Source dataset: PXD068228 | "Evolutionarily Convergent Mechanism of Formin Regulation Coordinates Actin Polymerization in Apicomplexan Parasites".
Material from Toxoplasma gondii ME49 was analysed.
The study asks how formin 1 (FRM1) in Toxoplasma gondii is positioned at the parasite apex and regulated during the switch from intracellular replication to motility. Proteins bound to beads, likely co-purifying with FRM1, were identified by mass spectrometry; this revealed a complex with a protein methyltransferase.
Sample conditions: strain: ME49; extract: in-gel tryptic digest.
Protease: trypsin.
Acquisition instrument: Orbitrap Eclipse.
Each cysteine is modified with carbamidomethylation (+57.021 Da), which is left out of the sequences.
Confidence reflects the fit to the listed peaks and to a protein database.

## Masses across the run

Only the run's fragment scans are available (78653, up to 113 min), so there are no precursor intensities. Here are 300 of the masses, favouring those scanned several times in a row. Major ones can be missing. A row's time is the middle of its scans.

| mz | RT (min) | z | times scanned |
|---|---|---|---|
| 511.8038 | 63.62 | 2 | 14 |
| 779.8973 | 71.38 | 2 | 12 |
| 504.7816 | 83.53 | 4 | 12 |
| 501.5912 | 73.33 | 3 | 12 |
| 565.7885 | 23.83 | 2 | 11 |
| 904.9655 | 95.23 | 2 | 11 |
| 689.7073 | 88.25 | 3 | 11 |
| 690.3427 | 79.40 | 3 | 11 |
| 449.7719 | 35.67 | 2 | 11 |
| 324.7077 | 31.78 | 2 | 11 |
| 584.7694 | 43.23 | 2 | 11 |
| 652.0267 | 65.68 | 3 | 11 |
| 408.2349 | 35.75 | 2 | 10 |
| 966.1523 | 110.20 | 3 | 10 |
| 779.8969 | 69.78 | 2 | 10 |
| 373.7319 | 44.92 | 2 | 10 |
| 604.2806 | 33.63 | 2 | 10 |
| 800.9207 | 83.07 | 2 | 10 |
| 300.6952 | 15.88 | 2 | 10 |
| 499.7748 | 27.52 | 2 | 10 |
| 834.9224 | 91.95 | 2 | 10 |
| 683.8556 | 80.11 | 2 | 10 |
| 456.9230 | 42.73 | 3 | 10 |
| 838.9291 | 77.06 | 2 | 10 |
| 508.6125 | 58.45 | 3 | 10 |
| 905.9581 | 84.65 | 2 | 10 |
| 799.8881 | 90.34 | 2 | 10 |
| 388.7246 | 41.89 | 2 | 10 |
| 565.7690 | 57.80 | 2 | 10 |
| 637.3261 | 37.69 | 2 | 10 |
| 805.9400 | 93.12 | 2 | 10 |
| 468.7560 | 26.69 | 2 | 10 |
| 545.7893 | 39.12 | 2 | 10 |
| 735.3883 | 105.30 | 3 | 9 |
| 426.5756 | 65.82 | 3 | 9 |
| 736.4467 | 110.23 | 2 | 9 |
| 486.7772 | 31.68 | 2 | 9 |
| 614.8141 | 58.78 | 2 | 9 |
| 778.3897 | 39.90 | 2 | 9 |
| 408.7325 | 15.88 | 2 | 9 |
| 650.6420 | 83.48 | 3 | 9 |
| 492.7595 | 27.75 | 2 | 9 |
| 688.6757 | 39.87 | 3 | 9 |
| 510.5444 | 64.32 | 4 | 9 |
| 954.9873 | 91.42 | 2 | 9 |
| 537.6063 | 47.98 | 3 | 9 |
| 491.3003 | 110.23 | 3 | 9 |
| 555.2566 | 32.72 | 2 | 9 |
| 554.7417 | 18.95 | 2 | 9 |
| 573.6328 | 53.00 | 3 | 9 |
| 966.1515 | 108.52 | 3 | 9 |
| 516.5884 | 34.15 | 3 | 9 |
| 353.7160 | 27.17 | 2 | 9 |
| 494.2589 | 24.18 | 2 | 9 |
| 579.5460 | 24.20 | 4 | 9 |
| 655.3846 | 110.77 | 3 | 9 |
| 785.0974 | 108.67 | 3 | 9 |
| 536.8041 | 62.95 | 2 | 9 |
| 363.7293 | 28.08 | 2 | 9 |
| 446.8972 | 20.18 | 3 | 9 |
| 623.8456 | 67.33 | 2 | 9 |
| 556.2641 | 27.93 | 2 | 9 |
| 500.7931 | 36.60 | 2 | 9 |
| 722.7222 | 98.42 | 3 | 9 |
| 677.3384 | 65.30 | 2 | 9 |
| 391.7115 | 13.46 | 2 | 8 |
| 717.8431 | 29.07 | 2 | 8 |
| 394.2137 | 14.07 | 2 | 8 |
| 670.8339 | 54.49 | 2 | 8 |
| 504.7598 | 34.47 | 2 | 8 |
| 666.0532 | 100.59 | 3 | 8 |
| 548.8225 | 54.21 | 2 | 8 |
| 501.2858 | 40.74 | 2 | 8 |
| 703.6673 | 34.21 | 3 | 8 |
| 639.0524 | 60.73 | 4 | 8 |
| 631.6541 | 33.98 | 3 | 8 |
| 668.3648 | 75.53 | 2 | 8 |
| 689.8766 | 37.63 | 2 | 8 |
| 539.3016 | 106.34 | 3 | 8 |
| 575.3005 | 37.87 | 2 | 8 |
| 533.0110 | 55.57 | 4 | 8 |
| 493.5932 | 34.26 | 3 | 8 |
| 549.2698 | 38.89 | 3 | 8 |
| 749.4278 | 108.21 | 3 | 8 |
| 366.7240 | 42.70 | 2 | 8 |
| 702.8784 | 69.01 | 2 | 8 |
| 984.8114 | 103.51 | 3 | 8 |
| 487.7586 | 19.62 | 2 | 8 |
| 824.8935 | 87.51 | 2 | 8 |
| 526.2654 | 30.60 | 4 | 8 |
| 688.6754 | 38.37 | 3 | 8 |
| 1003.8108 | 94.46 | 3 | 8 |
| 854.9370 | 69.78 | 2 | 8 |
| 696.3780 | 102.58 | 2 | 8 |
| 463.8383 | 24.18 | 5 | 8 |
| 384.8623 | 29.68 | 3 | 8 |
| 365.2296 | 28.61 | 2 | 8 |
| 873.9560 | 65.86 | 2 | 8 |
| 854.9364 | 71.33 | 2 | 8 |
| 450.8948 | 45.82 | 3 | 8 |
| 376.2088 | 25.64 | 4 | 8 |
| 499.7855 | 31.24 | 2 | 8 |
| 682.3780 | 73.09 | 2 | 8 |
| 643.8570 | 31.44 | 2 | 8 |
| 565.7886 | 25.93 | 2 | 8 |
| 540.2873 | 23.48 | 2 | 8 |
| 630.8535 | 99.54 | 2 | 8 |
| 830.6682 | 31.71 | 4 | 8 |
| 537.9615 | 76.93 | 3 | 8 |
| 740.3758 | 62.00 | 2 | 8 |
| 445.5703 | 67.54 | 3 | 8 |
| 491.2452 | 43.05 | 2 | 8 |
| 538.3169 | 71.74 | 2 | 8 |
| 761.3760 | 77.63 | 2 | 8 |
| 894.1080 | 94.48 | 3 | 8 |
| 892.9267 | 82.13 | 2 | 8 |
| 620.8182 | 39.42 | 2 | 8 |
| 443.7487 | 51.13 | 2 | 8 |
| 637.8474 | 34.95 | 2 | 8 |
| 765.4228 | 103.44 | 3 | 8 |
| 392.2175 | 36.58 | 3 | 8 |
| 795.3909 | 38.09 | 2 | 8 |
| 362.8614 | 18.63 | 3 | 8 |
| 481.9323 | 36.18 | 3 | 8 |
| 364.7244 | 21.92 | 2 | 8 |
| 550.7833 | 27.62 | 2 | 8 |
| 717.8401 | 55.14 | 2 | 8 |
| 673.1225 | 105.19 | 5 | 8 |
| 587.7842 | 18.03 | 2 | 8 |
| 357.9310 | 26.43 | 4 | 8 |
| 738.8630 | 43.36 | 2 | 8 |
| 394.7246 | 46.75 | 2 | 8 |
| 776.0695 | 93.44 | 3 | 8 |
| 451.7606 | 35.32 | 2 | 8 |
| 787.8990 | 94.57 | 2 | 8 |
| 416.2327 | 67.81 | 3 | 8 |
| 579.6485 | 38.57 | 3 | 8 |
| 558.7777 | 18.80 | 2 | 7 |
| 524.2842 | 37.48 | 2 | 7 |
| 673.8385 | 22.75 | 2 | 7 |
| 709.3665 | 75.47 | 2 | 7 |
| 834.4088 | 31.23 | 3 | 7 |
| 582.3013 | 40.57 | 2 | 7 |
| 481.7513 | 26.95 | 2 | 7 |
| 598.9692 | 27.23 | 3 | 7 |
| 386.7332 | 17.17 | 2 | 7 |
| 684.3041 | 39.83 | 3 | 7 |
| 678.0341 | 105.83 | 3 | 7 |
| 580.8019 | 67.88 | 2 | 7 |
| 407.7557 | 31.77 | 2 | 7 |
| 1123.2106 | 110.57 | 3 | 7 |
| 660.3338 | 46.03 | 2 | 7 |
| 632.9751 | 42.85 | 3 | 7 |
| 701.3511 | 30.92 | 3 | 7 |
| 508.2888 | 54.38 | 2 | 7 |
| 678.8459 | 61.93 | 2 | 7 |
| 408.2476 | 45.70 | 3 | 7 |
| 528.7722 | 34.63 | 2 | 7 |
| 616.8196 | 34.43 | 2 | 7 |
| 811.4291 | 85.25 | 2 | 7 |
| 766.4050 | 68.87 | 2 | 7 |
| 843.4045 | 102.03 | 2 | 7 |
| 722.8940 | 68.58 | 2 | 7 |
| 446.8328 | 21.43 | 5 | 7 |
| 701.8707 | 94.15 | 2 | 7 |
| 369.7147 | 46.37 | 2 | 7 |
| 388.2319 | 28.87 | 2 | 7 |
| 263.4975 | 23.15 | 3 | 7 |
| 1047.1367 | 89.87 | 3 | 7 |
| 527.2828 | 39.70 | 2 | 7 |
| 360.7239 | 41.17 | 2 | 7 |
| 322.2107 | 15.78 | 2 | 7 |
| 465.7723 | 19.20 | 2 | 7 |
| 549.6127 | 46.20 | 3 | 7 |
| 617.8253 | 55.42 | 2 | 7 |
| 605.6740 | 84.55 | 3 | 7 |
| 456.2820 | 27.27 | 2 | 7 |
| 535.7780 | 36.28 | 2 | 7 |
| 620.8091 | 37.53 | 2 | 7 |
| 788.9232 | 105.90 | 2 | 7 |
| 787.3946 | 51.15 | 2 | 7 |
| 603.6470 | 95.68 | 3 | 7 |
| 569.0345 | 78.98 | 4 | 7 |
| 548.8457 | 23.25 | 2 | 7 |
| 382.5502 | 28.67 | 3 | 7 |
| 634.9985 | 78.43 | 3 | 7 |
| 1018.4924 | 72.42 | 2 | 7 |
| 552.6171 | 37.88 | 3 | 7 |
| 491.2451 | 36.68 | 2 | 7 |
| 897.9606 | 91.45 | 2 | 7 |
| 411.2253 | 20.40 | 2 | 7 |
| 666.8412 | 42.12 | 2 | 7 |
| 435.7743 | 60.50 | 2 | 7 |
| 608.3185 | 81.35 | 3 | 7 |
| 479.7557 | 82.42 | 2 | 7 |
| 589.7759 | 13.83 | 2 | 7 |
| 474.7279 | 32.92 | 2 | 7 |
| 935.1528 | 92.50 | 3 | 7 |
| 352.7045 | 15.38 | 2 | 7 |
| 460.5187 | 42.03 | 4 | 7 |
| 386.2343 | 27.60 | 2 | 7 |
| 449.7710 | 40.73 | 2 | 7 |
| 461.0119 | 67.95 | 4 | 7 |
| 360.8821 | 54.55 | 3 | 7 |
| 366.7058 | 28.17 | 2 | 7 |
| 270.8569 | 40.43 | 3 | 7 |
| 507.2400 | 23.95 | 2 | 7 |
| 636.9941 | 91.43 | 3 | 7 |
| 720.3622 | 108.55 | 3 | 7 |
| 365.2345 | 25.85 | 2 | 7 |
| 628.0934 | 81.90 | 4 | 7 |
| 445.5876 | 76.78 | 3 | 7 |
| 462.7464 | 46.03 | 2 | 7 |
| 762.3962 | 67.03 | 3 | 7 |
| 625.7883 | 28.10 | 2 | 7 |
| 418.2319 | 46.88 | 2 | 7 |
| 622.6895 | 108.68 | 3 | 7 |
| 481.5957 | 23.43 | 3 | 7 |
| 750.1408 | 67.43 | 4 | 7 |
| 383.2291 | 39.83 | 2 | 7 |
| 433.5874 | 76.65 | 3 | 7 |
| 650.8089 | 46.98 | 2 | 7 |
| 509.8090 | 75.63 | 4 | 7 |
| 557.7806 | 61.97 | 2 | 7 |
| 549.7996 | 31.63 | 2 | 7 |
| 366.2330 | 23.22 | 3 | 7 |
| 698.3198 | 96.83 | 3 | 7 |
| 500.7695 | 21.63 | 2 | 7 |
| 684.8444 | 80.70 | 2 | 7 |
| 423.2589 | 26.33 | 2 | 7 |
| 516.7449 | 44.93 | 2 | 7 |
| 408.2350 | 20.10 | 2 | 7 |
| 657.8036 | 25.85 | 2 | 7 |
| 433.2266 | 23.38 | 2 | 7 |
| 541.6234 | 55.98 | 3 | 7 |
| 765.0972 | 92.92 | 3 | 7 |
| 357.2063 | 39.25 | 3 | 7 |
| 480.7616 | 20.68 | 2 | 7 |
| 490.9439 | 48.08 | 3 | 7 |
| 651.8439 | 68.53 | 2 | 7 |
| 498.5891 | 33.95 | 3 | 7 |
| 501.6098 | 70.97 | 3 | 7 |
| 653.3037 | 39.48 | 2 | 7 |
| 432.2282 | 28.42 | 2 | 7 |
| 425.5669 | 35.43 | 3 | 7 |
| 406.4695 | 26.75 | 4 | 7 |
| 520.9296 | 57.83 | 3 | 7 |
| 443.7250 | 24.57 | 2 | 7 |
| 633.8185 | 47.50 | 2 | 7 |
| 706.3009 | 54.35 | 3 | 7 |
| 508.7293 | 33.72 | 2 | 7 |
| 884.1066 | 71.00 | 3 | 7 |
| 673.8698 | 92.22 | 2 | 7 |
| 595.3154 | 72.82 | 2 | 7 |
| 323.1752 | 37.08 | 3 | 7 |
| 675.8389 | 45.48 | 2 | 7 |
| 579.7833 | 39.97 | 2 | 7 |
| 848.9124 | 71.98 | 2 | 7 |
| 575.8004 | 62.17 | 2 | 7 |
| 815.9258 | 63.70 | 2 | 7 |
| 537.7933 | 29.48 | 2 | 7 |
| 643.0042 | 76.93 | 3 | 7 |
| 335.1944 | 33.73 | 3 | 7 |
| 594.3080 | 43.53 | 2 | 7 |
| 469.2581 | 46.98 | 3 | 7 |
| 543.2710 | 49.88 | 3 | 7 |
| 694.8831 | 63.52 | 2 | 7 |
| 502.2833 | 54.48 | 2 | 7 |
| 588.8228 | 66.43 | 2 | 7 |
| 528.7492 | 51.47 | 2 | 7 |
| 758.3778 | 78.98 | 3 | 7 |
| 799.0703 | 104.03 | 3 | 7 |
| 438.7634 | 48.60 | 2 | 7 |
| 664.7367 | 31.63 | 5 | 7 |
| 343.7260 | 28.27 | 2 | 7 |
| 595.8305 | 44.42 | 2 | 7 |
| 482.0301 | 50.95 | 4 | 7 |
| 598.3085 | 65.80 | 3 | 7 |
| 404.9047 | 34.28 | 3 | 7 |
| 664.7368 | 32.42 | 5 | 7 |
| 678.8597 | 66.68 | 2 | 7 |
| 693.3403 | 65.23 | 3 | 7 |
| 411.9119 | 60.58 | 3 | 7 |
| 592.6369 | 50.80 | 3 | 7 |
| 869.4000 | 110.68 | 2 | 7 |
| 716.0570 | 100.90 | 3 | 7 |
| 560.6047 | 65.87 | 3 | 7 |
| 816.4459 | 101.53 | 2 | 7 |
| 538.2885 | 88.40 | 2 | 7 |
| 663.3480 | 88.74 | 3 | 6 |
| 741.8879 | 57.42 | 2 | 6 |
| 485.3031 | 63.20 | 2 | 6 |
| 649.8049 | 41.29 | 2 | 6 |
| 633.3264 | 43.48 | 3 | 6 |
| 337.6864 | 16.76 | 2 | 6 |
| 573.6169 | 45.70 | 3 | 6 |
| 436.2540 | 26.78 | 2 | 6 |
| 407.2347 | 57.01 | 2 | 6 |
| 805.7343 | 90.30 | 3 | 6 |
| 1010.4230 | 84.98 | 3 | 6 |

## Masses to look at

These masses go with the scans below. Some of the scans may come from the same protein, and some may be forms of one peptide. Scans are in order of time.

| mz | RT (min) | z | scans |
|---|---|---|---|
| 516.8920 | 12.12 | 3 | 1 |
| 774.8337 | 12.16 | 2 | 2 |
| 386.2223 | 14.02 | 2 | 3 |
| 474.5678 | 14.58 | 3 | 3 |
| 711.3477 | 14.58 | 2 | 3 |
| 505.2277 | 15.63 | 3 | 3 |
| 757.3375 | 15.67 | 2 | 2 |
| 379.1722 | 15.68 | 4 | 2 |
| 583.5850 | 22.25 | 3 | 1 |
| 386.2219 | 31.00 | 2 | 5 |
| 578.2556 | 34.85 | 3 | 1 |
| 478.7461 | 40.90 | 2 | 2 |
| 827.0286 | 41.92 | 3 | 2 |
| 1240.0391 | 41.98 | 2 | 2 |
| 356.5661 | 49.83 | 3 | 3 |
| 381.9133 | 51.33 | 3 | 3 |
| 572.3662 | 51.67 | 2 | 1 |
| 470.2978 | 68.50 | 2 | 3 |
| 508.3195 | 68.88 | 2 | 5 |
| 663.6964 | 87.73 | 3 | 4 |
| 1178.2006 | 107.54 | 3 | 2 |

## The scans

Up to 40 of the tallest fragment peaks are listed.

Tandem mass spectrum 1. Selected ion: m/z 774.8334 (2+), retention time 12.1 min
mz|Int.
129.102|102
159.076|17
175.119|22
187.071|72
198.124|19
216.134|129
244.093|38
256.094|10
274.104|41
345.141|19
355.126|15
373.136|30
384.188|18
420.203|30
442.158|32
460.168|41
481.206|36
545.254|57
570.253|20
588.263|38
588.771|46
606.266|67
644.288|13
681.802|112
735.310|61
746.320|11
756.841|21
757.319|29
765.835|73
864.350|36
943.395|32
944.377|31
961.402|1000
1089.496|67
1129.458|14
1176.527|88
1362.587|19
Annotated peaks:
159.08  a2
175.12  y1
187.07  b2
198.12  internal SK-18
216.13  internal SK
244.09  b3
256.09  internal GES-18
274.10  internal GES
345.14  a4
355.13  b4-18
373.14  b4
420.20  y3
442.16  b5-18
460.17  b5
481.21  y8^2
545.25  y9^2
570.25  b6-18
588.26  b6
588.77  y10^2
606.27  y5
644.29  y11-18^2
681.80  y12^2
735.31  y6
746.32  y13^2
765.84  p-18^2
864.35  y7
943.40  b9
944.38  y8-17
961.40  y8
1089.50  y9
1129.46  b11
1176.53  y10
1362.59  y12
Call: GEGESKPEEGEMNR
Certainty: high, 99%
Competing matches: -

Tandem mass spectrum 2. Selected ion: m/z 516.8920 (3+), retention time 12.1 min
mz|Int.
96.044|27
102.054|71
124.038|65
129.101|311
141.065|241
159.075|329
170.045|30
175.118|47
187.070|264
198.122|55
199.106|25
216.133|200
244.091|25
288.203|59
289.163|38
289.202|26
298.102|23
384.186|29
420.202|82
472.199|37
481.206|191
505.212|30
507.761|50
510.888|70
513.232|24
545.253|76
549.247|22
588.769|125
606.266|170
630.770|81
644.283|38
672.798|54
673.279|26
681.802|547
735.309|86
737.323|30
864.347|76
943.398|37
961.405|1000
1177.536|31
The same neutral mass as scan 1, in a different charge state and at about the same time. Recurring here: scan 1's y5, y6, y7, y8, y8^2, y9^2, y10^2 and y12^2.
Annotated peaks:
102.05  E immonium
159.08  a2
175.12  y1
187.07  b2
198.12  internal SK-18
216.13  internal SK
244.09  b3
289.16  y2
420.20  y3
472.20  b9^2
481.21  y8^2
510.89  p-18^3
545.25  y9^2
549.25  y4
588.77  y10^2
606.27  y5
644.28  y11-18^2
672.80  y12-18^2
673.28  y12-17^2
681.80  y12^2
735.31  y6
737.32  y13-18^2
864.35  y7
943.40  b9
961.41  y8
Call: GEGESKPEEGEMNR
Certainty: high, 99%
Competing matches: -

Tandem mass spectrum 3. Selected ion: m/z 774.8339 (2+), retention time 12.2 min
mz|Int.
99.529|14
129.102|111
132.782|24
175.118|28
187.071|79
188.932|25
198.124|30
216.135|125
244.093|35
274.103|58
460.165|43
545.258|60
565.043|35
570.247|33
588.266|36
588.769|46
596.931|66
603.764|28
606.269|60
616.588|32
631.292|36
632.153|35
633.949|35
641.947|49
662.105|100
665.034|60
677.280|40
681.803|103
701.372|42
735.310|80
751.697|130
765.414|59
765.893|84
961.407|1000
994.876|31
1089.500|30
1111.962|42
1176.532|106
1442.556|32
Same neutral mass as scan 2, at another charge and at about the same time. Shared peaks include scan 2's b3, y1, y5, y6, y8, y9^2, y10^2 and y12^2.
Annotated peaks:
175.12  y1
187.07  b2
198.12  internal SK-18
216.14  internal SK
244.09  b3
274.10  internal GES
460.17  b5
545.26  y9^2
570.25  b6-18
588.27  b6
588.77  y10^2
606.27  y5
681.80  y12^2
735.31  y6
961.41  y8
1089.50  y9
1176.53  y10
Call: GEGESKPEEGEMNR
Certainty: high, 99%
Competing matches: -

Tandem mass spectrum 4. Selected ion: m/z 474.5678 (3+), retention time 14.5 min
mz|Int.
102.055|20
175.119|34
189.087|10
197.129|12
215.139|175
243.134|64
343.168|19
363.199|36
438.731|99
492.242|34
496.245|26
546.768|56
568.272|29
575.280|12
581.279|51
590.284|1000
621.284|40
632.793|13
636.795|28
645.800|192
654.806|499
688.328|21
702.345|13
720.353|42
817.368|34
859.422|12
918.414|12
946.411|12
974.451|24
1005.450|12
Annotated peaks:
102.06  E immonium
175.12  y1
189.09  internal ST
215.14  a2
243.13  b2
363.20  y3
438.73  y7^2
492.24  y4
496.25  y8^2
546.77  y9^2
581.28  y10-18^2
590.28  y10^2
621.28  y5
645.80  y11-18^2
654.81  y11^2
702.35  b6
720.35  y6
859.42  y7-17
974.45  y8-17
Call: LESTDRVEETSR
Certainty: high, 99%
Competing matches: -

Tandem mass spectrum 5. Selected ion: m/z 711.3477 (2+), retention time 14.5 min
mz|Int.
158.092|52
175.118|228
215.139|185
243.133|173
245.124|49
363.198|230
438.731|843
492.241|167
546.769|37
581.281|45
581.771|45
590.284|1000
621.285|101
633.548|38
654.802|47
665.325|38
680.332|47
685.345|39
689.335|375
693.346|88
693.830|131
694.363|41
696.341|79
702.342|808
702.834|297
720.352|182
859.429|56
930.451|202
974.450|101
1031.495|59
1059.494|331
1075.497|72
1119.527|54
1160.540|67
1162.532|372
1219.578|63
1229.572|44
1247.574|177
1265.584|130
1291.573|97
Same neutral mass as scan 4, at another charge and at about the same time. Recurring here: scan 4's y3, y4, y5, y6, y7^2, y9^2, y10^2 and y11^2.
Annotated peaks:
158.09  y1-17
175.12  y1
215.14  a2
243.13  b2
245.12  y2-17
363.20  y3
438.73  y7^2
492.24  y4
546.77  y9^2
581.28  y10-18^2
581.77  y10-17^2
590.28  y10^2
621.29  y5
654.80  y11^2
702.34  b6
702.83  p-17^2
720.35  y6
859.43  y7-17
930.45  b8
974.45  y8-17
1031.50  a9
1059.49  b9
1075.50  y9-17
1160.54  b10
1162.53  y10-17
1219.58  a11
1229.57  b11-18
1247.57  b11
1291.57  y11-17
Call: LESTDRVEETSR
Certainty: high, 99%
Competing matches: -

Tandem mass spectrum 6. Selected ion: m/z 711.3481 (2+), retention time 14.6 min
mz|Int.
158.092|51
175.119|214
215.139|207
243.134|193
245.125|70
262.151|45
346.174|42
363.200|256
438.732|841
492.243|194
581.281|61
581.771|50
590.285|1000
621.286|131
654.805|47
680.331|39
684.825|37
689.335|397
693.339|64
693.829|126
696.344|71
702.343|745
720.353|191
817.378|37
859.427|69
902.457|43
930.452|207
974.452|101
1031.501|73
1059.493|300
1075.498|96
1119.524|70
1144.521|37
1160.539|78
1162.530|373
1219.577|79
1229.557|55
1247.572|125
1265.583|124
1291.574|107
Same neutral mass as scan 4, at another charge and at about the same time. Recurring here: that scan's y1, y3, y4, y5, y6, y7^2, y10^2 and y11^2.
Annotated peaks:
158.09  y1-17
175.12  y1
215.14  a2
243.13  b2
245.13  y2-17
262.15  y2
346.17  y3-17
363.20  y3
438.73  y7^2
492.24  y4
581.28  y10-18^2
581.77  y10-17^2
590.29  y10^2
621.29  y5
654.81  y11^2
702.34  b6
720.35  y6
859.43  y7-17
902.46  a8
930.45  b8
974.45  y8-17
1031.50  a9
1059.49  b9
1075.50  y9-17
1160.54  b10
1162.53  y10-17
1219.58  a11
1229.56  b11-18
1247.57  b11
1291.57  y11-17
Call: LESTDRVEETSR
Certainty: high, 99%
Competing matches: -

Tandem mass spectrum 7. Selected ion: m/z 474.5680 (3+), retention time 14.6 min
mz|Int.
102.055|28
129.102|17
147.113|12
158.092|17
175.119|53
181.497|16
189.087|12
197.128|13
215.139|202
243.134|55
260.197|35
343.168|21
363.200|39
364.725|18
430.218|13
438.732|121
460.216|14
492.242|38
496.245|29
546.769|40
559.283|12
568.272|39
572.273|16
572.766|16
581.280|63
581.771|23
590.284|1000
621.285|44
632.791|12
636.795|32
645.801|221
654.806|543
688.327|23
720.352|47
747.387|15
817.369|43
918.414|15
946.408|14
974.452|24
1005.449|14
Same neutral mass as scan 6, at another charge and at about the same time. Shared peaks include that scan's y1, y3, y4, y5, y6, y7^2, y10^2 and y11^2.
Annotated peaks:
102.06  E immonium
158.09  y1-17
175.12  y1
189.09  internal ST
215.14  a2
243.13  b2
363.20  y3
430.22  y7-17^2
438.73  y7^2
460.22  internal STDR
492.24  y4
496.25  y8^2
546.77  y9^2
581.28  y10-18^2
581.77  y10-17^2
590.28  y10^2
621.29  y5
645.80  y11-18^2
654.81  y11^2
720.35  y6
974.45  y8-17
Call: LESTDRVEETSR
Certainty: high, 99%
Competing matches: -

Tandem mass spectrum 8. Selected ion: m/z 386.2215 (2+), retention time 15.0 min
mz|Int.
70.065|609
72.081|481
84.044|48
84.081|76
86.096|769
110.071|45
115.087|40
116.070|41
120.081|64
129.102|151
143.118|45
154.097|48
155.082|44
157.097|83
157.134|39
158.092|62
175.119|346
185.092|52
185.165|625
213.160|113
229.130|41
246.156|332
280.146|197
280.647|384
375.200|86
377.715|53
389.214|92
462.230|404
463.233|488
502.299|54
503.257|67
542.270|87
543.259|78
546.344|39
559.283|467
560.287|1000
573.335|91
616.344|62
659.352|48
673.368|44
Annotated peaks:
70.07  P immonium
72.08  V immonium
84.04  E-18 immonium
86.10  L/I immonium
157.10  internal PS-28
158.09  y1-17
175.12  y1
185.09  internal PS
185.17  a2
213.16  b2
229.13  y2-17
246.16  y2
280.15  y5^2
375.20  y3
462.23  y4
559.28  y5
Call: VLPSEAR
Certainty: high, 99%
Competing matches: -

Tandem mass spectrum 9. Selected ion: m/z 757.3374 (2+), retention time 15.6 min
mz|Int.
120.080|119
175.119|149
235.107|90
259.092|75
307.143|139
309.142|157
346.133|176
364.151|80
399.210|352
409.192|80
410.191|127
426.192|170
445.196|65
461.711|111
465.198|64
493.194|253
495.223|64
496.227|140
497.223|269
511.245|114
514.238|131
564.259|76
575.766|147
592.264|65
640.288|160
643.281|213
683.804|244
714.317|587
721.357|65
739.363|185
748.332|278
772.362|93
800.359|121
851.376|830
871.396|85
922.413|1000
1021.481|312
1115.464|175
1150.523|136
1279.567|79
Annotated peaks:
120.08  F immonium
175.12  y1
235.11  b2
259.09  internal EE
364.15  b3
399.21  y3
426.19  y7^2
445.20  internal SEEV
461.71  y8^2
465.20  a4
493.19  b4
496.23  y4-18
511.25  y9^2
514.24  y4
575.77  y10^2
592.26  b5
640.29  y11^2
643.28  y5
683.80  y12^2
714.32  y6
748.33  p-18^2
772.36  a7
800.36  b7
851.38  y7
871.40  b8
922.41  y8
1021.48  y9
1115.46  b10
1150.52  y10
1279.57  y11
Call: FSEEVAHAEDSHR
Certainty: high, 99%
Competing matches: -

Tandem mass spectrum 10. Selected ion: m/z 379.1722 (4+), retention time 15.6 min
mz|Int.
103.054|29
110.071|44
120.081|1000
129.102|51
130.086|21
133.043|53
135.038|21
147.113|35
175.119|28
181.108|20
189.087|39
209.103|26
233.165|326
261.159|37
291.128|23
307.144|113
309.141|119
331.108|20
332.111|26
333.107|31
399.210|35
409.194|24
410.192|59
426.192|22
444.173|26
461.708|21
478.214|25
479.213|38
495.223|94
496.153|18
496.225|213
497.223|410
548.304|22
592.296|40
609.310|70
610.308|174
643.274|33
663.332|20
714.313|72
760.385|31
Same neutral mass as scan 9, at another charge and at about the same time. Shared peaks include that scan's y1, y3, y5, y6, y7^2 and y8^2.
Annotated peaks:
110.07  H immonium
120.08  F immonium
175.12  y1
181.11  internal AH-28
209.10  internal AH
399.21  y3
426.19  y7^2
461.71  y8^2
496.23  y4-18
643.27  y5
714.31  y6
Call: FSEEVAHAEDSHR
Certainty: high, 99%
Competing matches: -

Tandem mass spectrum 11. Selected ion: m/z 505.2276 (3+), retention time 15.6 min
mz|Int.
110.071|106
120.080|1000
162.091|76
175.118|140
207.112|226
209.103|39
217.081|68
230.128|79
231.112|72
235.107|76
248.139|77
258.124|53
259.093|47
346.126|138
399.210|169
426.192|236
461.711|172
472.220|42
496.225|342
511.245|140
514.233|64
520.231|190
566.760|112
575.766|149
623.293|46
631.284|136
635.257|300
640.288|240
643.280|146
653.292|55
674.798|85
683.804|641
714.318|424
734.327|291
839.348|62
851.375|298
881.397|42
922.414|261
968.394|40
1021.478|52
Same neutral mass as scan 9, at another charge and at about the same time. Shared peaks include scan 9's y7^2, y8, y8^2, y9, y9^2, y10^2, y11^2 and y12^2.
Annotated peaks:
110.07  H immonium
120.08  F immonium
175.12  y1
207.11  a2
209.10  internal AH
217.08  internal SE
235.11  b2
259.09  internal EE
346.13  internal SEE
399.21  y3
426.19  y7^2
461.71  y8^2
496.23  y4-18
511.25  y9^2
514.23  y4
566.76  y10-18^2
575.77  y10^2
631.28  y11-18^2
640.29  y11^2
643.28  y5
674.80  y12-18^2
683.80  y12^2
714.32  y6
851.38  y7
922.41  y8
1021.48  y9
Call: FSEEVAHAEDSHR
Certainty: high, 99%
Competing matches: -

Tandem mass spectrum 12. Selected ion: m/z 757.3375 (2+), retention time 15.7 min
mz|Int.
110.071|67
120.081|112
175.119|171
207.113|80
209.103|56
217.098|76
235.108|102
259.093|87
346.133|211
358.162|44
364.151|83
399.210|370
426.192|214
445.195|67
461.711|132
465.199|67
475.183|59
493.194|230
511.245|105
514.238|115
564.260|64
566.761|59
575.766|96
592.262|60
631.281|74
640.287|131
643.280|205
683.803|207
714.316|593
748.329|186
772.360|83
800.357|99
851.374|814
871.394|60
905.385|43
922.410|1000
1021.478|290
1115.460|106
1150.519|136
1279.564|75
The same precursor as scan 9 and at about the same time. Shared peaks include scan 9's y8^2, y9, y9^2, y10, y10^2, y11, y11^2 and y12^2.
Annotated peaks:
110.07  H immonium
120.08  F immonium
175.12  y1
207.11  a2
209.10  internal AH
217.10  b2-18
235.11  b2
259.09  internal EE
358.16  internal EEV
364.15  b3
399.21  y3
426.19  y7^2
445.20  internal SEEV
461.71  y8^2
465.20  a4
475.18  b4-18
493.19  b4
511.25  y9^2
514.24  y4
566.76  y10-18^2
575.77  y10^2
592.26  b5
631.28  y11-18^2
640.29  y11^2
643.28  y5
683.80  y12^2
714.32  y6
748.33  p-18^2
772.36  a7
800.36  b7
851.37  y7
871.39  b8
905.39  y8-17
922.41  y8
1021.48  y9
1115.46  b10
1150.52  y10
1279.56  y11
Call: FSEEVAHAEDSHR
Certainty: high, 99%
Competing matches: -

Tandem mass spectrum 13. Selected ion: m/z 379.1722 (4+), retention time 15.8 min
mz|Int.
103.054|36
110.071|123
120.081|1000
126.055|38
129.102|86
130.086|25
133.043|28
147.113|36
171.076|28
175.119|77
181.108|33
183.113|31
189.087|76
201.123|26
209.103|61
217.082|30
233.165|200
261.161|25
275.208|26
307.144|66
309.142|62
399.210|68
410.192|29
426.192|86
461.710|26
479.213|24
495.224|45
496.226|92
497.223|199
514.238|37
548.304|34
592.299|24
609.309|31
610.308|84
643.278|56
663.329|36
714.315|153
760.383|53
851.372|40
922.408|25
The same precursor as scan 10 and at about the same time. Shared peaks include scan 10's y1, y3, y5, y6, y7^2 and y8^2.
Annotated peaks:
110.07  H immonium
120.08  F immonium
175.12  y1
181.11  internal AH-28
189.09  internal SE-28
209.10  internal AH
217.08  internal SE
399.21  y3
426.19  y7^2
461.71  y8^2
496.23  y4-18
514.24  y4
643.28  y5
714.32  y6
851.37  y7
922.41  y8
Call: FSEEVAHAEDSHR
Certainty: high, 99%
Competing matches: -

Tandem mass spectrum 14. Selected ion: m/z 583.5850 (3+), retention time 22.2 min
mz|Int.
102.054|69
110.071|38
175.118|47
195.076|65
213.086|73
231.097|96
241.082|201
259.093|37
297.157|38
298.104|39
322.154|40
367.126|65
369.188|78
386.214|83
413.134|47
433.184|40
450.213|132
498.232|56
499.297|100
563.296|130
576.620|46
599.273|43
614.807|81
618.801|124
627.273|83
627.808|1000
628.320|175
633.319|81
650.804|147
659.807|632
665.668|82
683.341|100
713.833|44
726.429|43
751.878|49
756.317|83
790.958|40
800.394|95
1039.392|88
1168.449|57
Annotated peaks:
102.05  a1
175.12  y1
231.10  a2
241.08  b2-18
259.09  b2
298.10  b3-18
322.15  y2
369.19  internal DPR
386.21  y3-64
413.13  b4-18
433.18  y3-17
450.21  y3
498.23  internal PRDE
499.30  y4-64
563.30  y4
627.27  internal PRDEE
627.81  y10-64^2
650.80  y10-18^2
659.81  y10^2
756.32  internal PRDEEE
1039.39  b9-18
1168.45  b10-18
Call: EEGDPRDEEELQM(ox)R
Certainty: fairly high, 90%
Competing matches: -

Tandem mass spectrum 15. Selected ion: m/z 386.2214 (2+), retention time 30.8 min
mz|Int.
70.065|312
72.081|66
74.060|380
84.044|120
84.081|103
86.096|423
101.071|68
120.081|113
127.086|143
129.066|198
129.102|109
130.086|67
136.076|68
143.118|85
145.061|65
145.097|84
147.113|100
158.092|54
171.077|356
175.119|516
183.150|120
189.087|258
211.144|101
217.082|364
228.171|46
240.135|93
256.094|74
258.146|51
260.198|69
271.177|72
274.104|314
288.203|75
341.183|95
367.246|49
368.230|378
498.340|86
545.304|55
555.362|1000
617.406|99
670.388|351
Annotated peaks:
70.07  P immonium
74.06  a1
86.10  L/I immonium
158.09  y1-17
175.12  y1
183.15  internal LP-28
189.09  a2
211.14  internal LP
217.08  b2
256.09  b3-18
271.18  y2-17
274.10  b3
288.20  y2
367.25  y3-18
368.23  y3-17
498.34  y4
555.36  y5
670.39  y6
Call: TDGLPLR
Certainty: high, 98%
Competing matches: -

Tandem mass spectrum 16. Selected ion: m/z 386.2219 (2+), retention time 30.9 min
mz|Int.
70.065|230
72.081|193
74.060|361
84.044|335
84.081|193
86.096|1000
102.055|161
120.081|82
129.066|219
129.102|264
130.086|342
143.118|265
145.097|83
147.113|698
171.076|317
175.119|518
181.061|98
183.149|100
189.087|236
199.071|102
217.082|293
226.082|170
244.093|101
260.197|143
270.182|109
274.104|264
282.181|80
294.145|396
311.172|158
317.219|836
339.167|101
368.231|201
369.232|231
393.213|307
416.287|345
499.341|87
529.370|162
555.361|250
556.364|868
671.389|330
Same precursor as scan 15 and at about the same time. Shared peaks include that scan's b2, b3, y1 and y5.
Annotated peaks:
70.07  P immonium
74.06  a1
86.10  L/I immonium
175.12  y1
189.09  a2
199.07  b2-18
217.08  b2
274.10  b3
368.23  y3-17
555.36  y5
Call: TDGLPLR
Certainty: medium, 80%
Competing matches: -

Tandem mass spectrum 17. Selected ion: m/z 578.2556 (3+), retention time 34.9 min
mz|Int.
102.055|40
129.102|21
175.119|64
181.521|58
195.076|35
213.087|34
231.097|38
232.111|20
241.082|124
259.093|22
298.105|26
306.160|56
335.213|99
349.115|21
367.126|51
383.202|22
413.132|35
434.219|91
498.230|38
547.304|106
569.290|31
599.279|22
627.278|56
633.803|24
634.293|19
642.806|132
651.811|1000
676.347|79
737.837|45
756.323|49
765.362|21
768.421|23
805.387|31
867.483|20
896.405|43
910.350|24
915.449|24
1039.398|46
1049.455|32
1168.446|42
Compared with scan 14, the neutral mass is about 15.99 Da lighter. Recurring here: that scan's b2 and y1. Moved by the same mass, divided by the ion's charge: that scan's y2 to 306.16, y3 to 434.22, y4 to 547.30, y10^2 to 651.81.
Annotated peaks:
102.06  a1
175.12  y1
213.09  internal DP
231.10  a2
241.08  b2-18
259.09  b2
298.11  b3-18
306.16  y2
413.13  b4-18
434.22  y3
498.23  internal PRDE
547.30  y4
627.28  internal PRDEE
642.81  y10-18^2
651.81  y10^2
676.35  y5
737.84  y12^2
805.39  y6
910.35  b8-18
1039.40  b9-18
1049.46  y8
1168.45  b10-18
Call: EEGDPRDEEELQMR
Certainty: high, 99%
Competing matches: -

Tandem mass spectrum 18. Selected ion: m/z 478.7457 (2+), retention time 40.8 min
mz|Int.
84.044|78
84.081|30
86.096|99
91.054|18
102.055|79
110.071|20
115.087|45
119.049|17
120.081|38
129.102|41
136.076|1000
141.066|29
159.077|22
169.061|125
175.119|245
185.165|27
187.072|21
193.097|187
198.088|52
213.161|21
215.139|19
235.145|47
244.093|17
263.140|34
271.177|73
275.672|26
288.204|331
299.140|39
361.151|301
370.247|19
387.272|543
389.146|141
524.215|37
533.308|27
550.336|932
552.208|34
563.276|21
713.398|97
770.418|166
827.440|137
Annotated peaks:
84.04  E-18 immonium
86.10  L/I immonium
102.06  a1
136.08  Y immonium
159.08  a2
169.06  b2-18
175.12  y1
185.17  internal VL-28
187.07  b2
213.16  internal VL
235.15  internal YV-28
244.09  b3
263.14  internal YV
271.18  y2-17
275.67  y4^2
288.20  y2
370.25  y3-17
387.27  y3
389.15  b4-18
533.31  y4-17
550.34  y4
552.21  b5-18
713.40  y5
770.42  y6
827.44  y7
Call: EGGYYVLR
Certainty: high, 99%
Competing matches: -

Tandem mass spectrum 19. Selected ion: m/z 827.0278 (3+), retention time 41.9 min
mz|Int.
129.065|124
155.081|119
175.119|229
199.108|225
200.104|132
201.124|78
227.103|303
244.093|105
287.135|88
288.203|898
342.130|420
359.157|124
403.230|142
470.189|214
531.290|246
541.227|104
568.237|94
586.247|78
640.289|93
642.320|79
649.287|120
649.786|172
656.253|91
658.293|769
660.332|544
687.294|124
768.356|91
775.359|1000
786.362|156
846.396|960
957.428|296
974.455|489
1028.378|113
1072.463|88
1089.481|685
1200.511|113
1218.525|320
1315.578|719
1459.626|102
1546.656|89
Annotated peaks:
129.07  b2
175.12  y1
199.11  internal PE-28
200.10  b3
201.12  internal TV
227.10  internal PE
244.09  internal DQ
287.14  b4
288.20  y2
342.13  internal PED
403.23  y3
470.19  internal PEDQ
531.29  y4
541.23  internal PEDQA
586.25  b7-18
642.32  y5-18
649.29  y11-18^2
649.79  y11-18^2 isotope
656.25  internal PEDQAD
658.29  y11^2
660.33  y5
687.29  b8-18
775.36  y6
786.36  b9-18
846.40  y7
957.43  y8-17
974.46  y8
1072.46  y9-17
1089.48  y9
1200.51  y10-18
1218.53  y10
1315.58  y11
1459.63  y13
1546.66  y14
Call: GAASSTETVESGSPEDQADEQDLR
Certainty: high, 99%
Competing matches: -

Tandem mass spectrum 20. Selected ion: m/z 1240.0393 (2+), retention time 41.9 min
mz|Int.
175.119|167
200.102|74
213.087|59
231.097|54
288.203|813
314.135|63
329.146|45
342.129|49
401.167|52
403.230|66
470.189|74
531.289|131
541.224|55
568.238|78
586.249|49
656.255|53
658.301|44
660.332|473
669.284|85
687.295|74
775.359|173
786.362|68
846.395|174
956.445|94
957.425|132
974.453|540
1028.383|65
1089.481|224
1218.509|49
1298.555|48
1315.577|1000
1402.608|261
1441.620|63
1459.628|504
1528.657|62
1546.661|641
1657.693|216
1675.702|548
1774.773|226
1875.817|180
Same neutral mass as scan 19, at another charge and at about the same time. The peaks in common include scan 19's y5, y6, y7, y8, y9, y11, y13 and y14.
Annotated peaks:
175.12  y1
200.10  b3
213.09  internal TE-18
231.10  internal TE
288.20  y2
314.14  internal SPE
329.15  internal SGSP
342.13  internal PED
403.23  y3
470.19  internal PEDQ
531.29  y4
541.22  internal PEDQA
586.25  b7-18
656.26  internal PEDQAD
660.33  y5
687.30  b8-18
775.36  y6
786.36  b9-18
846.40  y7
956.45  y8-18
957.43  y8-17
974.45  y8
1089.48  y9
1298.56  y11-17
1315.58  y11
1402.61  y12
1441.62  y13-18
1459.63  y13
1528.66  y14-18
1546.66  y14
1657.69  y15-18
1675.70  y15
1774.77  y16
1875.82  y17
Call: GAASSTETVESGSPEDQADEQDLR
Certainty: high, 99%
Competing matches: -

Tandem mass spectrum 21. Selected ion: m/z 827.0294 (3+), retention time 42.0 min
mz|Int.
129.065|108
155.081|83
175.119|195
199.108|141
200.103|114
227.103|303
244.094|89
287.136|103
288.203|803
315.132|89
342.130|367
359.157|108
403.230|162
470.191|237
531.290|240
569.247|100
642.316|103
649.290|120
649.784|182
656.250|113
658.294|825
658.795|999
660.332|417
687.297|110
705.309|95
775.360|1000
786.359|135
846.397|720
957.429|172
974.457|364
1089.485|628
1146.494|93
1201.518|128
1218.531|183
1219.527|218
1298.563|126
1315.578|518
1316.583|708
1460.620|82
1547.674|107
Same neutral mass as scan 20, at another charge and at about the same time. Recurring here: scan 20's y3, y4, y5, y6, y7, y8, y9 and y11.
Annotated peaks:
129.07  b2
175.12  y1
199.11  internal PE-28
200.10  b3
227.10  internal PE
244.09  internal DQ
287.14  b4
288.20  y2
315.13  internal DQA
342.13  internal PED
403.23  y3
470.19  internal PEDQ
531.29  y4
642.32  y5-18
649.29  y11-18^2
649.78  y11-17^2
656.25  internal PEDQAD
658.29  y11^2
658.80  y11^2 isotope
660.33  y5
687.30  b8-18
705.31  b8
775.36  y6
786.36  b9-18
846.40  y7
957.43  y8-17
974.46  y8
1089.49  y9
1146.49  b13-18
1218.53  y10
1219.53  y10 isotope
1298.56  y11-17
1315.58  y11
1316.58  y11 isotope
Call: GAASSTETVESGSPEDQADEQDLR
Certainty: high, 99%
Competing matches: -

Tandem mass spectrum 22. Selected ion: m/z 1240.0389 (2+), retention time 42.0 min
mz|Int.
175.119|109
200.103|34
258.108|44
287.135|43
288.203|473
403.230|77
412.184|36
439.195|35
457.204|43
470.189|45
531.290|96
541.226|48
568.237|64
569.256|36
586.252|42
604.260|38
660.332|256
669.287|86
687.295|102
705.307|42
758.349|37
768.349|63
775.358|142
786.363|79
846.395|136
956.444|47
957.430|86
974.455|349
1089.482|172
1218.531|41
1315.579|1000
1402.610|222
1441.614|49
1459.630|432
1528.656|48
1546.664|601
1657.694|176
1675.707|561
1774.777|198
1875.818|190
Same precursor as scan 20 and at about the same time. The peaks in common include that scan's y9, y11, y12, y13, y14, y15, y16 and y17.
Annotated peaks:
175.12  y1
200.10  b3
258.11  internal EQ
287.14  b4
288.20  y2
403.23  y3
457.20  b6-18
470.19  internal PEDQ
531.29  y4
541.23  internal PEDQA
586.25  b7-18
604.26  b7
660.33  y5
687.30  b8-18
705.31  b8
775.36  y6
786.36  b9-18
846.40  y7
956.44  y8-18
957.43  y8-17
974.46  y8
1089.48  y9
1218.53  y10
1315.58  y11
1402.61  y12
1441.61  y13-18
1459.63  y13
1528.66  y14-18
1546.66  y14
1657.69  y15-18
1675.71  y15
1774.78  y16
1875.82  y17
Call: GAASSTETVESGSPEDQADEQDLR
Certainty: high, 99%
Competing matches: -

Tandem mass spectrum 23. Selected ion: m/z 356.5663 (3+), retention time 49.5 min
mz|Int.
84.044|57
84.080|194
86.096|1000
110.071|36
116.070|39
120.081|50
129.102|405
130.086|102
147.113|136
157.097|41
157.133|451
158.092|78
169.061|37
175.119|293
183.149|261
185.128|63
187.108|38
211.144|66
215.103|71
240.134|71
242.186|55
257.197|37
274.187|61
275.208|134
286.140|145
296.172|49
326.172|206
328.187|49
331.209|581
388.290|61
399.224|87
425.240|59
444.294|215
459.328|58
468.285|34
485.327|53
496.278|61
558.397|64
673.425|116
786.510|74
Annotated peaks:
84.08  K-17 immonium
86.10  L/I immonium
129.10  y1-18
130.09  y1-17
147.11  y1
157.13  a2
185.13  b2
257.20  y2-18
275.21  y2
286.14  internal DVA
326.17  internal PLD
328.19  internal LDV
388.29  y3
399.22  internal LDVA
425.24  internal PLDV
459.33  y4
496.28  internal PLDVA
558.40  y5
673.43  y6
786.51  y7
Call: ALPLDVAIKK
Certainty: high, 99%
Competing matches: -

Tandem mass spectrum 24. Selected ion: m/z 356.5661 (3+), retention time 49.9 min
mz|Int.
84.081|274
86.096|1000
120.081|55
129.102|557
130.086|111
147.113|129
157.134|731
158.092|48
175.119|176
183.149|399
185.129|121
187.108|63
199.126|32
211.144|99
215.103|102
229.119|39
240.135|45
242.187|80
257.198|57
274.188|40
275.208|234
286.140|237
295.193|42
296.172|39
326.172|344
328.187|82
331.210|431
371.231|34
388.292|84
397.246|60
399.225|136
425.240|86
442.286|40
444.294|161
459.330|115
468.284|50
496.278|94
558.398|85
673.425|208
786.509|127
Same precursor as scan 23 and at about the same time. Recurring here: that scan's b2, y1, y2, y3, y4, y5, y6 and y7.
Annotated peaks:
84.08  K-17 immonium
86.10  L/I immonium
129.10  y1-18
130.09  y1-17
147.11  y1
157.13  a2
183.15  internal LP-28
185.13  b2
187.11  internal DV-28
211.14  internal LP
215.10  internal DV
229.12  internal LD
242.19  internal IK
257.20  y2-18
275.21  y2
286.14  internal DVA
295.19  y8^3
326.17  internal PLD
328.19  internal LDV
388.29  y3
399.23  internal LDVA
425.24  internal PLDV
442.29  y8^2
459.33  y4
496.28  internal PLDVA
558.40  y5
673.43  y6
786.51  y7
Call: ALPLDVAIKK
Certainty: high, 99%
Competing matches: -

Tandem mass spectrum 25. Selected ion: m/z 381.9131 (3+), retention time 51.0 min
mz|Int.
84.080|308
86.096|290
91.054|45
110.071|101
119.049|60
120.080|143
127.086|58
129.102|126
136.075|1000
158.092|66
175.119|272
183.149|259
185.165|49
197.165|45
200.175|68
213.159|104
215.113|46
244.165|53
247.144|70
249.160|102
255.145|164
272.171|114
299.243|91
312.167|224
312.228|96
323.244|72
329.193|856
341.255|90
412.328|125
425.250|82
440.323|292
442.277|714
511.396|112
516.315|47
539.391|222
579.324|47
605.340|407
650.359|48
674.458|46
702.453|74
Annotated peaks:
84.08  K-17 immonium
86.10  L/I immonium
136.08  Y immonium
158.09  y1-17
175.12  y1
185.17  internal VL-28
200.18  a2
213.16  internal VL
255.15  y2-17
272.17  y2
312.17  y3-17
312.23  internal VLV
323.24  b3-18
329.19  y3
341.26  b3
412.33  a4
425.25  y4-17
440.32  b4
442.28  y4
511.40  a5
539.39  b5
605.34  y5
674.46  a6
702.45  b6
Call: KVLVVYLGPR
Certainty: high, 99%
Competing matches: -

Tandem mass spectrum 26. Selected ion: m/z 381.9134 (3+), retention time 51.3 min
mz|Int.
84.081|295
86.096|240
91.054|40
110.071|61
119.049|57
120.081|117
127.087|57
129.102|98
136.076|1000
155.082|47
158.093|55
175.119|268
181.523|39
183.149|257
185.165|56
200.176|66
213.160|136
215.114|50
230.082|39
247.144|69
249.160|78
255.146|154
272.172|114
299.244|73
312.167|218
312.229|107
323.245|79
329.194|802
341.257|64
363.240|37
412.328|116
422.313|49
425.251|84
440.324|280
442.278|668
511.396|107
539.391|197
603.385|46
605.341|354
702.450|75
Same precursor as scan 25 and at about the same time. Recurring here: that scan's b4, b5, b6, y1, y2, y3, y4 and y5.
Annotated peaks:
84.08  K-17 immonium
86.10  L/I immonium
127.09  internal GP-28
136.08  Y immonium
155.08  internal GP
158.09  y1-17
175.12  y1
185.17  internal VL-28
200.18  a2
213.16  internal VL
255.15  y2-17
272.17  y2
312.17  y3-17
312.23  internal VLV
323.25  b3-18
329.19  y3
341.26  b3
412.33  a4
422.31  b4-18
425.25  y4-17
440.32  b4
442.28  y4
511.40  a5
539.39  b5
605.34  y5
702.45  b6
Call: KVLVVYLGPR
Certainty: high, 99%
Competing matches: -

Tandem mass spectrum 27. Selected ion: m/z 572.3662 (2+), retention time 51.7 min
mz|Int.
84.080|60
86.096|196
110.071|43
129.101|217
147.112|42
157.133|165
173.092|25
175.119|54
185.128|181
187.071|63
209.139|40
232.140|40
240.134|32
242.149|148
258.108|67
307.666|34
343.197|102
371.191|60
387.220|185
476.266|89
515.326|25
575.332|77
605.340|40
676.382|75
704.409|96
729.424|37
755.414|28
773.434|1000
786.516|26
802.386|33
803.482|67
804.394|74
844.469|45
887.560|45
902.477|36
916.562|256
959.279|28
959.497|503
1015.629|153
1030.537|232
Annotated peaks:
84.08  K-17 immonium
86.10  L/I immonium
175.12  y1
605.34  y5
704.41  y6
803.48  y7
916.56  y8
1015.63  y9
Call: KVLVVYLGPR
Certainty: high, 99%
Competing matches: -
Apparently also in the isolation window: IAGEPTVMIGR (2+), giving b2 185.13, y2 232.14, b3 242.15, b4 371.19, y4 476.27, y5 575.33, y6 676.38, y7 773.43, y8 902.48, y9 959.50, y10 1030.54

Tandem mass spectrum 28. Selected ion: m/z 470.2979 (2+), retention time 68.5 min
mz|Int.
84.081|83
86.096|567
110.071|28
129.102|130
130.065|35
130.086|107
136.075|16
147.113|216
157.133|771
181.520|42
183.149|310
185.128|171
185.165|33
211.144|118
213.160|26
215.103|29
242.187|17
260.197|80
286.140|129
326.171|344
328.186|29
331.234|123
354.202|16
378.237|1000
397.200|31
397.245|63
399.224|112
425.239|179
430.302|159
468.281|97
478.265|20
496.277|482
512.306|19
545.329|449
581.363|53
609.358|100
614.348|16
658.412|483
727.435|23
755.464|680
Compared with scan 24, this peptide measures about 128.10 Da lighter. The peaks in common include that scan's b2 and y1. Moved by the same mass: scan 24's y3 to 260.20 (y2 here), y4 to 331.23 (y3 here), y5 to 430.30 (y4 here), y6 to 545.33 (y5 here), y7 to 658.41 (y6 here).
Annotated peaks:
84.08  K-17 immonium
86.10  L/I immonium
129.10  y1-18
130.09  y1-17
147.11  y1
157.13  a2
183.15  internal LP-28
185.13  b2
211.14  internal LP
215.10  internal DV
242.19  y2-18
260.20  y2
286.14  internal DVA
326.17  internal PLD
328.19  internal LDV
331.23  y3
378.24  y7^2
399.22  internal LDVA
425.24  internal PLDV
430.30  y4
496.28  internal PLDVA
545.33  y5
581.36  a6
609.36  b6
658.41  y6
755.46  y7
Call: ALPLDVAIK
Certainty: high, 99%
Competing matches: -

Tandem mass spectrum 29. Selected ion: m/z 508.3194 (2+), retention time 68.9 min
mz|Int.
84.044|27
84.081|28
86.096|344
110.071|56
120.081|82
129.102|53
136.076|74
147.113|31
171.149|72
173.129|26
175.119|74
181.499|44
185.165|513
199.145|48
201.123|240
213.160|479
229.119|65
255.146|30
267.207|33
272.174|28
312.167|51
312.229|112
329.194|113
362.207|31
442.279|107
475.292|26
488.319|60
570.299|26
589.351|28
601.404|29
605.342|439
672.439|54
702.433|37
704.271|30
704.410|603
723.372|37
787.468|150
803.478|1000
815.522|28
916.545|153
Compared with scan 25, the neutral mass is about 128.09 Da lighter. Recurring here: that scan's y1, y2, y3, y4 and y5. Moved by the same mass: scan 25's b3 to 213.16 (b2 here), b4 to 312.23 (b3 here).
Annotated peaks:
86.10  L/I immonium
136.08  Y immonium
171.15  internal VV-28
175.12  y1
185.17  a2
199.15  internal VV
213.16  b2
255.15  y2-17
272.17  y2
312.17  y3-17
312.23  b3
329.19  y3
362.21  internal VVY
442.28  y4
475.29  internal LVVY
605.34  y5
704.41  y6
803.48  y7
Call: VLVVYLGPR
Certainty: high, 99%
Competing matches: -
Apparently also in the isolation window: VEDALSILR (2+), giving b2 229.12, y4 488.32, y5 601.40, y6 672.44, y7 787.47

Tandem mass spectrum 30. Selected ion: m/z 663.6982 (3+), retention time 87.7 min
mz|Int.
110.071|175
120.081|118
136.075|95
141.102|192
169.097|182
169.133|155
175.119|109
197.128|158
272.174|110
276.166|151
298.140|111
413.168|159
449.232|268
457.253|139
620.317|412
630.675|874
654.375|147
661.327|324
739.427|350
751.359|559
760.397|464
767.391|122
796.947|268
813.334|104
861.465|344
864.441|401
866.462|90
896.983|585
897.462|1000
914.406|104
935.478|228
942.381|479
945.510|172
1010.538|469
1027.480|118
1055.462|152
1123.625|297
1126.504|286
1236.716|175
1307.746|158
Annotated peaks:
110.07  H immonium
141.10  internal PA-28
169.10  internal PA
169.13  a2
175.12  y1
197.13  b2
276.17  y2
298.14  internal PAE
413.17  internal PAED
449.23  y7^2
630.68  y17^3
654.38  y11^2
661.33  y5
739.43  y13^2
760.40  y6
796.95  y14^2
861.47  y15^2
866.46  b9
896.98  y16^2
897.46  y7
945.51  y17^2
1010.54  y8
1123.63  y9
1236.72  y10
1307.75  y11
Call: VPAEDGLALLIHVQQETR
Certainty: high, 99%
Competing matches: -
Apparently also in the isolation window: MHPGDAFGELALMYNAPR (3+), giving y2 272.17, y4 457.25, y5 620.32, y6 751.36, b8 813.33, y7 864.44, y8 935.48, b9 942.38, b10 1055.46, b11 1126.50

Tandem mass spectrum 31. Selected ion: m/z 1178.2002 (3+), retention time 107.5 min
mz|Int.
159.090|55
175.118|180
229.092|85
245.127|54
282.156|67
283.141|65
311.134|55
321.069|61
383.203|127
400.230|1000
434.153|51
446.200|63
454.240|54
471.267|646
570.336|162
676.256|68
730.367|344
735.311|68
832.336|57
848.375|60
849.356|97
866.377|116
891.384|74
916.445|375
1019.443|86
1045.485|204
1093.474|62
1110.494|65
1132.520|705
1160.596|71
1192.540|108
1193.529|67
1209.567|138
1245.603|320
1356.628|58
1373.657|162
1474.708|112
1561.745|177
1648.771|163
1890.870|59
Annotated peaks:
159.09  W immonium
175.12  y1
229.09  b3
245.13  internal PF
311.13  b4-17
321.07  internal CC
383.20  y3-17
400.23  y3
434.15  internal CCL
454.24  y4-17
471.27  y4
570.34  y5
730.37  y6
735.31  b8-17
848.38  b9-18
849.36  b9-17
866.38  b9
916.45  y7
1045.49  y8
1093.47  b11-17
1110.49  b11
1132.52  y9
1192.54  b12-17
1209.57  b12
1245.60  y10
1356.63  y11-17
1373.66  y11
1474.71  y12
1561.75  y13
1648.77  y14
1890.87  y16
Call: GNGVYGGFNPFVCCLNQSSTQLSEWCVAPQR
Certainty: high, 99%
Competing matches: -

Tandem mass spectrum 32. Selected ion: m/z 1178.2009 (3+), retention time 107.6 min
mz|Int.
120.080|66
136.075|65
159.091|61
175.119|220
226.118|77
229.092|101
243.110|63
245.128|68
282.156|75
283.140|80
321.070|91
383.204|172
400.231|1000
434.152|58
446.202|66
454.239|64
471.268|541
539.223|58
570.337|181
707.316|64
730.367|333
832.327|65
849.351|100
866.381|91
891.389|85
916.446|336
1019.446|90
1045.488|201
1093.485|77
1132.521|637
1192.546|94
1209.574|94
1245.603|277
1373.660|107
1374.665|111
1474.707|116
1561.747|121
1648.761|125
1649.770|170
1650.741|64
The same precursor as scan 31 and at about the same time. Recurring here: that scan's y7, y8, y9, y10, y11, y12, y13 and y14.
Annotated peaks:
120.08  F immonium
136.08  Y immonium
159.09  W immonium
175.12  y1
226.12  internal PQ
229.09  b3
243.11  internal NQ
245.13  internal PF
321.07  internal CC
383.20  y3-17
400.23  y3
434.15  internal CCL
454.24  y4-17
471.27  y4
570.34  y5
730.37  y6
849.35  b9-17
866.38  b9
916.45  y7
1045.49  y8
1093.49  b11-17
1132.52  y9
1192.55  b12-17
1209.57  b12
1245.60  y10
1373.66  y11
1374.67  y11 isotope
1474.71  y12
1561.75  y13
1648.76  y14
1649.77  y14 isotope
Call: GNGVYGGFNPFVCCLNQSSTQLSEWCVAPQR
Certainty: high, 99%
Competing matches: -

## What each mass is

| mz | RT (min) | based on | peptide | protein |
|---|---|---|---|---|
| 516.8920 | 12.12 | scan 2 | GEGESKPEEGEMNR | Uncharacterized protein (S8EUV4) |
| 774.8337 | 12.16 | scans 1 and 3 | GEGESKPEEGEMNR | Uncharacterized protein (S8EUV4) |
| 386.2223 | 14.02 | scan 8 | VLPSEAR | Uncharacterized protein (S8EUV4) |
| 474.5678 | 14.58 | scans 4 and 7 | LESTDRVEETSR | Uncharacterized protein (S8EUV4) |
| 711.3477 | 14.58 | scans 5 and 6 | LESTDRVEETSR | Uncharacterized protein (S8EUV4) |
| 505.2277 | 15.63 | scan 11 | FSEEVAHAEDSHR | Uncharacterized protein (S8EUV4) |
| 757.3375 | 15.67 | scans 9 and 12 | FSEEVAHAEDSHR | Uncharacterized protein (S8EUV4) |
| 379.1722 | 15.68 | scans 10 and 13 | FSEEVAHAEDSHR | Uncharacterized protein (S8EUV4) |
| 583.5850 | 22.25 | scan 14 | EEGDPRDEEELQM(ox)R | Uncharacterized protein (S8EUV4) |
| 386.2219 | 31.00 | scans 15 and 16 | TDGLPLR | Uncharacterized protein (S8EUV4) |
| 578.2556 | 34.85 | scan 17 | EEGDPRDEEELQMR | Uncharacterized protein (S8EUV4) |
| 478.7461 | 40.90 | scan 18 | EGGYYVLR | Uncharacterized protein (S8EUV4) |
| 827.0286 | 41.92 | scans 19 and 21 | GAASSTETVESGSPEDQADEQDLR | Uncharacterized protein (S8EUV4) |
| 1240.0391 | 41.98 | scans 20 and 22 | GAASSTETVESGSPEDQADEQDLR | Uncharacterized protein (S8EUV4) |
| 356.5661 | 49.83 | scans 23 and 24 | ALPLDVAIKK | Uncharacterized protein (S8EUV4) |
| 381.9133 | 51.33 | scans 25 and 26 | KVLVVYLGPR | Uncharacterized protein (S8EUV4) |
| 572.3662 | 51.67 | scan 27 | KVLVVYLGPR | Uncharacterized protein (S8EUV4) |
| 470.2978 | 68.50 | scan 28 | ALPLDVAIK | Uncharacterized protein (S8EUV4) |
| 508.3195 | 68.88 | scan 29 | VLVVYLGPR | Uncharacterized protein (S8EUV4) |
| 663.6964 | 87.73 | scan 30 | VPAEDGLALLIHVQQETR | Uncharacterized protein (S8EUV4) |
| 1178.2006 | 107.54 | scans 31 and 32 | GNGVYGGFNPFVCCLNQSSTQLSEWCVAPQR | Uncharacterized protein (S8EUV4) |

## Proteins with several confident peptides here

- Scans 1, 2, 3, 4, 5, 6, 7, 8, 9, 10, 11, 12, 13, 14, 15, 17, 18, 19, 20, 21, 22, 23, 24, 25, 26, 27, 28, 29, 30, 31 and 32: 14 peptides of Uncharacterized protein (TGME49_217680, S8EUV4). These scans cover residues 994-1007, 1011-1035, 1040-1047, 1125-1131, 1144-1153, 1165-1220, 1223-1253 and 1347-1363 of its 2234 residues. Scan 16 may belong here too.